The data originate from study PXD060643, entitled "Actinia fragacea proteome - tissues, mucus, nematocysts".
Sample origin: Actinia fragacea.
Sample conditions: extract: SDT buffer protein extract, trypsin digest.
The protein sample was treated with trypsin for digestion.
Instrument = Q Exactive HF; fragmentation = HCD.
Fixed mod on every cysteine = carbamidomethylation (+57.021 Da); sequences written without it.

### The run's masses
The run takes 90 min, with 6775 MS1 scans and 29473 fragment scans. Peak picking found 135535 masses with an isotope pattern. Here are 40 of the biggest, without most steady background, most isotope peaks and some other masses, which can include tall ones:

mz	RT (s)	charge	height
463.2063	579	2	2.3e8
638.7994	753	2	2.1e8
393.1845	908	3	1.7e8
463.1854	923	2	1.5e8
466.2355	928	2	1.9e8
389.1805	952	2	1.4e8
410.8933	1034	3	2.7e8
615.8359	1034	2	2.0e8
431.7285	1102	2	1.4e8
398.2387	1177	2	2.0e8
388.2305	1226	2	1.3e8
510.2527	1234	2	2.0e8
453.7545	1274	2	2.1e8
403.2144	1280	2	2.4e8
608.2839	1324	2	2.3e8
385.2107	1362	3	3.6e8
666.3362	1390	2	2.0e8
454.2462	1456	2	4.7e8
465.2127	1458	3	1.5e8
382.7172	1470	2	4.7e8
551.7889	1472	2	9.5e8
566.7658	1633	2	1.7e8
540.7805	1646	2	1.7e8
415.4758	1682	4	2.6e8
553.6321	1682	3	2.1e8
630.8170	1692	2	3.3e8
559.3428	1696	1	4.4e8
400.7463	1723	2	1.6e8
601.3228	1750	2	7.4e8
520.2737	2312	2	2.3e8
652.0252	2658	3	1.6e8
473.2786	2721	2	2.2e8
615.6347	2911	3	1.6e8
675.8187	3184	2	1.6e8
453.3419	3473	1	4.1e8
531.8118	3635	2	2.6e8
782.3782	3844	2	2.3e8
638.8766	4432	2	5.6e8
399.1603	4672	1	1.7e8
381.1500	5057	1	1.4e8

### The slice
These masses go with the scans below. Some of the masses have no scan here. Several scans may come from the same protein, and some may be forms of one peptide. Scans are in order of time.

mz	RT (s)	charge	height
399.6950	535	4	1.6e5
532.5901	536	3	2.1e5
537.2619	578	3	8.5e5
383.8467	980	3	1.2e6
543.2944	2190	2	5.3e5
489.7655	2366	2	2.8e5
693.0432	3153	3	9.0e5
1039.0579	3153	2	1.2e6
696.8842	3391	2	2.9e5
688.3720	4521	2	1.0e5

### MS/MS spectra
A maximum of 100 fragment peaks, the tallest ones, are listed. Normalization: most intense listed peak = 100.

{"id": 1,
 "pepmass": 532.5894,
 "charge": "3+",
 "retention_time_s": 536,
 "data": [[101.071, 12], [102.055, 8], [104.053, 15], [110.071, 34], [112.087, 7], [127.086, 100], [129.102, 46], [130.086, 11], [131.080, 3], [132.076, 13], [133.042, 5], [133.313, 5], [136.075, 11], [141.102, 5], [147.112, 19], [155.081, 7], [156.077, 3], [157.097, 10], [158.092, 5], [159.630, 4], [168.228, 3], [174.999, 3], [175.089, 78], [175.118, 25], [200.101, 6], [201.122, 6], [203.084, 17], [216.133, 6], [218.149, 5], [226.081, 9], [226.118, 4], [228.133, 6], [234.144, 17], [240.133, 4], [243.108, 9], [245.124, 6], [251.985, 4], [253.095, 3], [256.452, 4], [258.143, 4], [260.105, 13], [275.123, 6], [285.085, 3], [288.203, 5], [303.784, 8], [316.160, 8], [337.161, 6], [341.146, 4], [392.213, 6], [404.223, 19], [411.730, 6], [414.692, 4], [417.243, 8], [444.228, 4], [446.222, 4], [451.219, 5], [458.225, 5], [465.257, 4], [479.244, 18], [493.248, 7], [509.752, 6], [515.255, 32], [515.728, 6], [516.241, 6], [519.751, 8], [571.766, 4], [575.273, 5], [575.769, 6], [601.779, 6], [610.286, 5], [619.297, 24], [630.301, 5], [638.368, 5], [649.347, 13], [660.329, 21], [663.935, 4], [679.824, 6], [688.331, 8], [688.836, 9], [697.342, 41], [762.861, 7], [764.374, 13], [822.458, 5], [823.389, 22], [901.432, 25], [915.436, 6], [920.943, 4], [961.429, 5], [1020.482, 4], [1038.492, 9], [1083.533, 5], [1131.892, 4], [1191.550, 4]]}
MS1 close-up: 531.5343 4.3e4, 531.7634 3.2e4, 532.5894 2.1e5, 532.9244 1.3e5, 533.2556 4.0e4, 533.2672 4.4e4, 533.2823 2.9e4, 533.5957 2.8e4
Assigned peaks:
m/z 101.071: imm Q
m/z 104.053: imm M
m/z 110.071: imm H
m/z 129.102: y1-H2O
m/z 130.086: y1-NH3
m/z 147.112: y1
m/z 157.097: int. GV
m/z 175.089: a2
m/z 200.101: int. AQ
m/z 203.084: b2
m/z 216.133: y2-H2O
m/z 228.133: int. GVA
m/z 234.144: y2
m/z 240.133: int. AVS-H2O
m/z 253.095: int. HD
m/z 258.143: int. AVS
m/z 260.105: b3
m/z 275.123: int. HH
m/z 337.161: int. AQH
m/z 392.213: y4
m/z 446.222: y13³⁺
m/z 451.219: y9²⁺
m/z 479.244: y5
m/z 519.751: y10²⁺
m/z 610.286: y12-H2O²⁺
m/z 619.297: y12²⁺
m/z 649.347: y7
m/z 688.331: y14-H2O²⁺
m/z 688.836: y14-H2O²⁺ 13C
m/z 697.342: y14²⁺
m/z 762.861: y15²⁺
m/z 764.374: y8
m/z 901.432: y9
m/z 1020.482: y10-H2O
m/z 1038.492: y10
ID: AMGVAQHHDAVSGTSK (99%)
From: Alpha-mannosidase (LOC116289045, A0A6P8HGV7, Actinia tenebrosa)

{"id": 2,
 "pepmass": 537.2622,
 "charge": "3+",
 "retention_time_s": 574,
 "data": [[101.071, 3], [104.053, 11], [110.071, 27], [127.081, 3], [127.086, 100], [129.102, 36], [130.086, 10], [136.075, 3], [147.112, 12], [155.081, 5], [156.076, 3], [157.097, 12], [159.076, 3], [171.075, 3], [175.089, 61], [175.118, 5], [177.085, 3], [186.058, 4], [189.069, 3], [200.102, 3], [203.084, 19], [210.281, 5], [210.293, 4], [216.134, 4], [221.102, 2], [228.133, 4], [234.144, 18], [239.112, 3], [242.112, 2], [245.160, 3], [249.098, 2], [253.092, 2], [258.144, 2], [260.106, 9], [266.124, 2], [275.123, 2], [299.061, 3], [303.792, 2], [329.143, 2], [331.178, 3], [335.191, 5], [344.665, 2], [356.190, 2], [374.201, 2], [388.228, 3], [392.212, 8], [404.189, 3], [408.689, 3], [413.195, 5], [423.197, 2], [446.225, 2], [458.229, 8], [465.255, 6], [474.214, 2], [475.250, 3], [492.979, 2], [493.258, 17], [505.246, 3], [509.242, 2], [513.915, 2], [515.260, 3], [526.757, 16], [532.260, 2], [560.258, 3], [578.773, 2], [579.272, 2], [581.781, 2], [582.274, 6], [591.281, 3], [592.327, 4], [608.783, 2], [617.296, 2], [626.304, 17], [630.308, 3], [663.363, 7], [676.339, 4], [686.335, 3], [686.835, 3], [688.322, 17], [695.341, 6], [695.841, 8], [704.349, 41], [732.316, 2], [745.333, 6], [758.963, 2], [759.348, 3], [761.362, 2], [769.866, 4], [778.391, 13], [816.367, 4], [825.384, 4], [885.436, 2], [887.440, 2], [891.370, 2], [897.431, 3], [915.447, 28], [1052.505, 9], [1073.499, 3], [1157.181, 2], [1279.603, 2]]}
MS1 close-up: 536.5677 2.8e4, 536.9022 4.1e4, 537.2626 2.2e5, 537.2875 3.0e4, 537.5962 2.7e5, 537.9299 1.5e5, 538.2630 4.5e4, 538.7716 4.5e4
Assigned peaks: no assignments
ID: no confident match

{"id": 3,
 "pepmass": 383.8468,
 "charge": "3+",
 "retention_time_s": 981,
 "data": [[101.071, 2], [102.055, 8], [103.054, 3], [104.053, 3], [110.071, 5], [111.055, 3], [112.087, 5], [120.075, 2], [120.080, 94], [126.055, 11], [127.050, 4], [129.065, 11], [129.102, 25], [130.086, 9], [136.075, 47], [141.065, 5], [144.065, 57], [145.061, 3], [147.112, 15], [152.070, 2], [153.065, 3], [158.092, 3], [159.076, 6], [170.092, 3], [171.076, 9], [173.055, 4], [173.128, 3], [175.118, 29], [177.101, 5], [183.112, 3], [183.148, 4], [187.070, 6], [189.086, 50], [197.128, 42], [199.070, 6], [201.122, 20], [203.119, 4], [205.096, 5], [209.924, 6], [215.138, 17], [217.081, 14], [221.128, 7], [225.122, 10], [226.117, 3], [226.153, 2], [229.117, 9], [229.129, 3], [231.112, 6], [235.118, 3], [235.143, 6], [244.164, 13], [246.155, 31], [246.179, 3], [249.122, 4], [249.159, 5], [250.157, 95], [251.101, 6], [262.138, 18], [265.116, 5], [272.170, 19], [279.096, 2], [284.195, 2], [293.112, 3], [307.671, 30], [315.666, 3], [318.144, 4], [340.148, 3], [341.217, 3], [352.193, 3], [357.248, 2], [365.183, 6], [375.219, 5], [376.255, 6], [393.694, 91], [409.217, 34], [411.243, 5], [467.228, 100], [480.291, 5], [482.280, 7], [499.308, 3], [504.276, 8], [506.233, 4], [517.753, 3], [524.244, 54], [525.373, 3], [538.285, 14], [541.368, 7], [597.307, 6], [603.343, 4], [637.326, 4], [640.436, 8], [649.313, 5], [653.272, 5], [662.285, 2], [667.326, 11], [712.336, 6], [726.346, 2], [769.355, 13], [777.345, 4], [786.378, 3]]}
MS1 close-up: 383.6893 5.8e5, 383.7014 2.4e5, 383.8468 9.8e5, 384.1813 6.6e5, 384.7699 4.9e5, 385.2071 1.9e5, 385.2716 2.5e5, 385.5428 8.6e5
Assigned peaks:
m/z 112.087: imm R-NH3
m/z 120.080: imm F
m/z 145.061: int. GD-CO
m/z 158.092: y1-NH3
m/z 159.076: int. DA-CO
m/z 173.055: int. GD
m/z 175.118: y1
m/z 177.101: int. FG-CO
m/z 187.070: int. DA
m/z 189.086: a2
m/z 199.070: b2-H2O
m/z 205.096: int. FG
m/z 217.081: b2
m/z 221.128: int. TF-CO
m/z 231.112: int. TF-H2O
m/z 249.122: int. TF
m/z 250.157: y4²⁺
m/z 272.170: y2
m/z 307.671: y5²⁺
m/z 365.183: y6²⁺
m/z 393.694: y7²⁺
m/z 411.243: y3-NH3
m/z 467.228: y8²⁺
m/z 482.280: y4-NH3
m/z 499.308: y4
m/z 517.753: y9²⁺
m/z 597.307: y5-NH3
m/z 712.336: y6-NH3
m/z 769.355: y7-NH3
m/z 786.378: y7
ID: DTFGDDARPR (99%)
From: Alpha-mannosidase (LOC116289045, A0A6P8HGV7, Actinia tenebrosa)

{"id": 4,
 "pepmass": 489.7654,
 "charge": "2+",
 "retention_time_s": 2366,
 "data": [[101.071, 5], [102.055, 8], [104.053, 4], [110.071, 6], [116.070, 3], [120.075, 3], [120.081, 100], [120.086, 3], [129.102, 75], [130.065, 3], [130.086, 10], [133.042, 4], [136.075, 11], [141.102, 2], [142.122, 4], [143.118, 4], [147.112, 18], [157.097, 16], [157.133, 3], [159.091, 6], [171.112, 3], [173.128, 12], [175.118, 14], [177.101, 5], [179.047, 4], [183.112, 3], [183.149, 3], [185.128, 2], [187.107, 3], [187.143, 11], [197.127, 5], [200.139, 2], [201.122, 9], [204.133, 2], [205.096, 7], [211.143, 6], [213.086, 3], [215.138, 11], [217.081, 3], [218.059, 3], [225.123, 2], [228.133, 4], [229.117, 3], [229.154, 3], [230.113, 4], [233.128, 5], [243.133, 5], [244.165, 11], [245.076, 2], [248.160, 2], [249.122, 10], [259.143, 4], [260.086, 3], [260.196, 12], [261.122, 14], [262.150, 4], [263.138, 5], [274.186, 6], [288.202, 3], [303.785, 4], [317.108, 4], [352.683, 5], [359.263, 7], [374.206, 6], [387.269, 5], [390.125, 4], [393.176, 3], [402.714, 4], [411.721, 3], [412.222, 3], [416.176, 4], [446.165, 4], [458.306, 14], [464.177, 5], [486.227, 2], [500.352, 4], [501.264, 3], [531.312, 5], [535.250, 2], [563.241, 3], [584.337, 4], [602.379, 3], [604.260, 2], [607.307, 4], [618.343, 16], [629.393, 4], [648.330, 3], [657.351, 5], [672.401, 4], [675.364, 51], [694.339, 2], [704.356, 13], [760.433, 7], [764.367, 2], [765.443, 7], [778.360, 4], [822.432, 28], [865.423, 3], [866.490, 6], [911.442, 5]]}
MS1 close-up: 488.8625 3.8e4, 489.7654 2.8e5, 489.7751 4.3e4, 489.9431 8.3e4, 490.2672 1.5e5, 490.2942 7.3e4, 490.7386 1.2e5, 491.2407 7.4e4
Assigned peaks:
m/z 120.081: imm F
m/z 129.102: a2
m/z 130.086: y1-NH3
m/z 147.112: y1
m/z 157.097: b2
m/z 177.101: int. FG-CO
m/z 205.096: int. FG
m/z 260.086: int. SGD
m/z 260.196: y2
m/z 317.108: int. GSGD
m/z 359.263: y3
m/z 402.714: y8-H2O²⁺
m/z 411.721: y8²⁺
m/z 412.222: y8²⁺ 13C
m/z 531.312: y5
m/z 618.343: y6
m/z 657.351: y7-H2O
m/z 675.364: y7
m/z 822.432: y8
ID: GVFGSGDVLK (99%)
From: Uncharacterized protein LOC116296455 (LOC116296455, A0A6P8I6J5, Actinia tenebrosa)

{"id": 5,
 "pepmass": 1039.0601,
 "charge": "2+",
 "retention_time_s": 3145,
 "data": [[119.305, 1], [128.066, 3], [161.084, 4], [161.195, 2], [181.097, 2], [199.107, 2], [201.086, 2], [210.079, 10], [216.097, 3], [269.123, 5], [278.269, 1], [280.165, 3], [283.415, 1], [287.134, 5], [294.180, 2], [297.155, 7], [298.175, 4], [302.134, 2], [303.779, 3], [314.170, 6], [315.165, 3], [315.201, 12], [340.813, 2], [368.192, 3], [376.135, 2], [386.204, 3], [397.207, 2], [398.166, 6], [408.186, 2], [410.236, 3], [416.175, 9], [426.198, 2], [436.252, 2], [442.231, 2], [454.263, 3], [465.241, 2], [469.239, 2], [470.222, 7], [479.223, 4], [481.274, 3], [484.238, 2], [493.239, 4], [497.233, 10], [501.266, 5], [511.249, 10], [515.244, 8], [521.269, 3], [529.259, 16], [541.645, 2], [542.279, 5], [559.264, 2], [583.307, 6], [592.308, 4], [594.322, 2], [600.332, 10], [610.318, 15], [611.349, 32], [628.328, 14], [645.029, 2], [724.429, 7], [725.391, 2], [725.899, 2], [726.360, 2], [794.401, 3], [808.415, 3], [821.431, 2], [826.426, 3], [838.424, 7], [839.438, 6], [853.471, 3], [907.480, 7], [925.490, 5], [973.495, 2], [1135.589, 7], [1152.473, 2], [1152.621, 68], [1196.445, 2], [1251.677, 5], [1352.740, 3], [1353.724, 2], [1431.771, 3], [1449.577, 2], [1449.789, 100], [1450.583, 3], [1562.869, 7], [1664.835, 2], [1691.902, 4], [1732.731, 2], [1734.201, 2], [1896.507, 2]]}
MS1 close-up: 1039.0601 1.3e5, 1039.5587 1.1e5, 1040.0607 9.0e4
Assigned peaks:
m/z 181.097: int. PT-H2O
m/z 199.107: int. PT
m/z 201.086: int. AE
m/z 216.097: int. GGT
m/z 287.134: int. GGTA
m/z 297.155: b4-H2O
m/z 298.175: y3-NH3
m/z 302.134: int. TAE
m/z 314.170: int. AEL
m/z 315.165: b4
m/z 315.201: y3
m/z 368.192: b5-H2O
m/z 386.204: b5
m/z 410.236: int. LPAQ
m/z 465.241: int. PAQPA
m/z 497.233: b6-H2O
m/z 515.244: b6
m/z 542.279: int. PTTEL
m/z 594.322: y6-NH3
m/z 600.332: a7
m/z 610.318: b7-H2O
m/z 611.349: y6
m/z 628.328: b7
m/z 724.429: y7
m/z 808.415: b9-H2O
m/z 826.426: b9
m/z 853.471: y8
m/z 907.480: b10-H2O
m/z 925.490: b10
m/z 1135.589: y11-NH3
m/z 1152.621: y11
m/z 1251.677: y12
m/z 1352.740: y13
m/z 1431.771: y14-H2O
m/z 1449.789: y14
m/z 1562.869: y15
m/z 1691.902: y16
ID: VGGTAELPTVPTTELPAQPAK (99%)
From: Charged multivesicular body protein 4b-like (LOC116300389, A0A6P8IEC3, Actinia tenebrosa)

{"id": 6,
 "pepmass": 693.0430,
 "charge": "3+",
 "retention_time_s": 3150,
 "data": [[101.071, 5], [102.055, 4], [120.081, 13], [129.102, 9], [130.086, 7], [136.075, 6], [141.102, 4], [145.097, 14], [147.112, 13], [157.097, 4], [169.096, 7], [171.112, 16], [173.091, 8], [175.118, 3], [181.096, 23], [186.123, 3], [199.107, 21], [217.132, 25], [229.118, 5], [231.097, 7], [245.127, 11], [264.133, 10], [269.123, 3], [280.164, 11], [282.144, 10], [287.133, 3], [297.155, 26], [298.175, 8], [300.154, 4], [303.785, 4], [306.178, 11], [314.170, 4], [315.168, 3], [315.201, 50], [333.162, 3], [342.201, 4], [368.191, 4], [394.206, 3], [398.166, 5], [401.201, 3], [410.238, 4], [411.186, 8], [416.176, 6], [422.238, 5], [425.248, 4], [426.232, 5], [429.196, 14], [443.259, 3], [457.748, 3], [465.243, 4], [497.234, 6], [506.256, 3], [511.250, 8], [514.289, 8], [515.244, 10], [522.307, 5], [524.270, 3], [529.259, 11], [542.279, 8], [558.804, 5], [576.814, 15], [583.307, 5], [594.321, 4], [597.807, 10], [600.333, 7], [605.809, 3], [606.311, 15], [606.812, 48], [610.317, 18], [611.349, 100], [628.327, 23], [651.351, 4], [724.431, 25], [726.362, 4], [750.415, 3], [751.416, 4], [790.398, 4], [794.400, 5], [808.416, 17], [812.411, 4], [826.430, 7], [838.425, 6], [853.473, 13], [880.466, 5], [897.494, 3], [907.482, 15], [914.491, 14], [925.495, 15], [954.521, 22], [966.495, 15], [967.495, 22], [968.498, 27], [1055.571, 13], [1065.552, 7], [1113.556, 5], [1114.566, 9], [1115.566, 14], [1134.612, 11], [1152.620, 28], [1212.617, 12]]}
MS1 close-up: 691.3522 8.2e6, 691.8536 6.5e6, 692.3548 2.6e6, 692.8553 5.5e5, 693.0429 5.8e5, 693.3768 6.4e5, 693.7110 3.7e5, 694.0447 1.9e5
The same neutral mass as scan 5, at another charge and at about the same time. The peaks in common include that scan's b7, b9, b10, y3, y6, y7, y8 and y11.
Assigned peaks:
m/z 101.071: imm Q
m/z 102.055: imm E
m/z 129.102: a2
m/z 130.086: y1-NH3
m/z 141.102: int. PA-CO
m/z 145.097: int. TA-CO
m/z 147.112: y1
m/z 157.097: b2
m/z 169.096: int. PA
m/z 171.112: int. PT-CO
m/z 173.091: int. TA
m/z 181.096: int. PT-H2O
m/z 186.123: a3
m/z 199.107: int. PT
m/z 231.097: int. TE
m/z 282.144: int. PTT-H2O
m/z 287.133: int. GGTA
m/z 297.155: b4-H2O
m/z 298.175: y3-NH3
m/z 300.154: int. PTT
m/z 306.178: y6²⁺
m/z 314.170: int. AEL
m/z 315.168: b4
m/z 315.201: y3
m/z 368.191: b5-H2O
m/z 394.206: int. PAQP
m/z 410.238: int. LPAQ
m/z 425.248: y4-H2O
m/z 426.232: y4-NH3
m/z 429.196: int. PTTE
m/z 443.259: y4
m/z 465.243: int. PAQPA
m/z 497.234: b6-H2O
m/z 515.244: b6
m/z 542.279: int. PTTEL
m/z 576.814: y11²⁺
m/z 594.321: y6-NH3
m/z 600.333: a7
m/z 610.317: b7-H2O
m/z 611.349: y6
m/z 628.327: b7
m/z 724.431: y7
m/z 808.416: b9-H2O
m/z 826.430: b9
m/z 853.473: y8
m/z 897.494: a10
m/z 907.482: b10-H2O
m/z 925.495: b10
m/z 954.521: y9
m/z 1055.571: y10
m/z 1134.612: y11-H2O
m/z 1152.620: y11
ID: VGGTAELPTVPTTELPAQPAK (99%)
From: Charged multivesicular body protein 4b-like (LOC116300389, A0A6P8IEC3, Actinia tenebrosa)

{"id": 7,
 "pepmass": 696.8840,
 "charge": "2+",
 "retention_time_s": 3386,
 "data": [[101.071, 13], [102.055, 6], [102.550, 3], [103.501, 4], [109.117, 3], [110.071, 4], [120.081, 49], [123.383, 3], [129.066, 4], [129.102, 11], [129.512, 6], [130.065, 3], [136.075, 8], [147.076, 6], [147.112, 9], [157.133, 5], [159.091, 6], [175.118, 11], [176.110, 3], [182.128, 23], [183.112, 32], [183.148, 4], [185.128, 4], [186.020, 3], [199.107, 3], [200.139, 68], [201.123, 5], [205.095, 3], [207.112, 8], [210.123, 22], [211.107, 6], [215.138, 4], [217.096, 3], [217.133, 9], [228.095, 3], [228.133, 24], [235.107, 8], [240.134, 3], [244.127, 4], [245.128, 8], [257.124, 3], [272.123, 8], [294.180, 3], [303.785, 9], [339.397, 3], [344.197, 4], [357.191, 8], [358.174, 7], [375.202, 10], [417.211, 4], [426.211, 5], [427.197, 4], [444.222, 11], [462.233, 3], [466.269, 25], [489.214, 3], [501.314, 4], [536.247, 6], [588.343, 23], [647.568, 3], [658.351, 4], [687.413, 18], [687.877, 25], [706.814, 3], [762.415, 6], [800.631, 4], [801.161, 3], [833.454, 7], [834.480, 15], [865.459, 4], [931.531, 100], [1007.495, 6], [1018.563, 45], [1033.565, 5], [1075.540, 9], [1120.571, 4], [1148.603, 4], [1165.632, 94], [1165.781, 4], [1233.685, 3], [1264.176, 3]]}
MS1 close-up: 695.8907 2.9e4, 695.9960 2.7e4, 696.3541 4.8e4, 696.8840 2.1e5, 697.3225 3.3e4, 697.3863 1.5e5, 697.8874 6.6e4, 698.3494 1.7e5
Assigned peaks:
m/z 101.071: a1
m/z 120.081: imm F
m/z 175.118: y1
m/z 200.139: a2
m/z 207.112: int. FS-CO
m/z 210.123: b2-H2O
m/z 211.107: b2-NH3
m/z 217.096: int. FS-H2O
m/z 217.133: int. PF-CO
m/z 228.133: b2
m/z 235.107: int. FS
m/z 245.128: int. PF
m/z 344.197: int. PFV
m/z 357.191: b3-H2O
m/z 358.174: b3-NH3
m/z 375.202: b3
m/z 444.222: b4-H2O
m/z 462.233: b4
m/z 466.269: y8²⁺
m/z 501.314: y4
m/z 588.343: y5
m/z 658.351: int. PFVSQV
m/z 687.413: y6
m/z 687.877: parent-H2O²⁺
m/z 834.480: y7
m/z 931.531: y8
m/z 1018.563: y9
m/z 1148.603: y10-NH3
m/z 1165.632: y10
ID: QVFSPFVSQVVR (99%)
From: Alpha-mannosidase (LOC116289045, A0A6P8HGV7, Actinia tenebrosa)

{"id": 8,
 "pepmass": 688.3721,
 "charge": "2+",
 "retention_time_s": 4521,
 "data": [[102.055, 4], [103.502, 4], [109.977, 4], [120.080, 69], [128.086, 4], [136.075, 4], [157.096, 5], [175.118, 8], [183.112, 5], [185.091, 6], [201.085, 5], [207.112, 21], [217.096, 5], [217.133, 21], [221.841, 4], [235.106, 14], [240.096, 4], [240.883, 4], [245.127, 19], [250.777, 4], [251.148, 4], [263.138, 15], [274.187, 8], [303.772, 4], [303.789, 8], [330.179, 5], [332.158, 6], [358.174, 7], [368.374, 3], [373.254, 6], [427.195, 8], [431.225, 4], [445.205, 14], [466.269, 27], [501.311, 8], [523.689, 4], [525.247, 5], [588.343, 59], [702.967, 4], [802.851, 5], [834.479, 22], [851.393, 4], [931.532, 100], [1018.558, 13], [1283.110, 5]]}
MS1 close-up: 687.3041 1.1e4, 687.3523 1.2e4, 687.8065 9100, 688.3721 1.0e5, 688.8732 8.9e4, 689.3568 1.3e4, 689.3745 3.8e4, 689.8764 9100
Relative to scan 7, this peptide measures about 17.02 Da lighter. The peaks in common include scan 7's y1, y4, y5, y7, y8, y8²⁺ and y9. Moved by the same mass: scan 7's b3 to 358.174, b4 to 445.205.
Assigned peaks:
m/z 120.080: imm F
m/z 157.096: int. SP-CO
m/z 175.118: y1
m/z 183.112: a2
m/z 185.091: int. SP
m/z 207.112: int. FS-CO
m/z 217.096: int. FS-H2O
m/z 217.133: int. PF-CO
m/z 235.106: int. FS
m/z 245.127: int. PF
m/z 274.187: y2
m/z 330.179: a3
m/z 332.158: int. FSP
m/z 358.174: b3
m/z 373.254: y3
m/z 427.195: b4-H2O
m/z 431.225: int. VFSP
m/z 445.205: b4
m/z 466.269: y8²⁺
m/z 501.311: y4
m/z 588.343: y5
m/z 834.479: y7
m/z 931.532: y8
m/z 1018.558: y9
ID: [Gln->pyro-Glu]-QVFSPFVSQVVR (99%)
From: Alpha-mannosidase (LOC116289045, A0A6P8HGV7, Actinia tenebrosa)

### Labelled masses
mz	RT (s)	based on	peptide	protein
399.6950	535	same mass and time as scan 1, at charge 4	AMGVAQHHDAVSGTSK	Alpha-mannosidase (A0A6P8HGV7)
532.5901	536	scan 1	AMGVAQHHDAVSGTSK	Alpha-mannosidase (A0A6P8HGV7)
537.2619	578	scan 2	unlabelled	-
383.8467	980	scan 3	DTFGDDARPR	Alpha-mannosidase (A0A6P8HGV7)
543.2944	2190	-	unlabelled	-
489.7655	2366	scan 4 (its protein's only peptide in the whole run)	GVFGSGDVLK	Uncharacterized protein LOC116296455 (A0A6P8I6J5) (rests on one peptide)
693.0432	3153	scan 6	VGGTAELPTVPTTELPAQPAK	Charged multivesicular body protein 4b-like (A0A6P8IEC3)
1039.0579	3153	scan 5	VGGTAELPTVPTTELPAQPAK	Charged multivesicular body protein 4b-like (A0A6P8IEC3)
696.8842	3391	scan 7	QVFSPFVSQVVR	Alpha-mannosidase (A0A6P8HGV7)
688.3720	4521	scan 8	[Gln->pyro-Glu]-QVFSPFVSQVVR	Alpha-mannosidase (A0A6P8HGV7)

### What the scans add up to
- Scans 1, 3, 7 and 8: 3 peptides of Alpha-mannosidase (LOC116289045, A0A6P8HGV7, Actinia tenebrosa). These scans cover residues 157-166, 408-423 and 678-689 of its 1006 residues.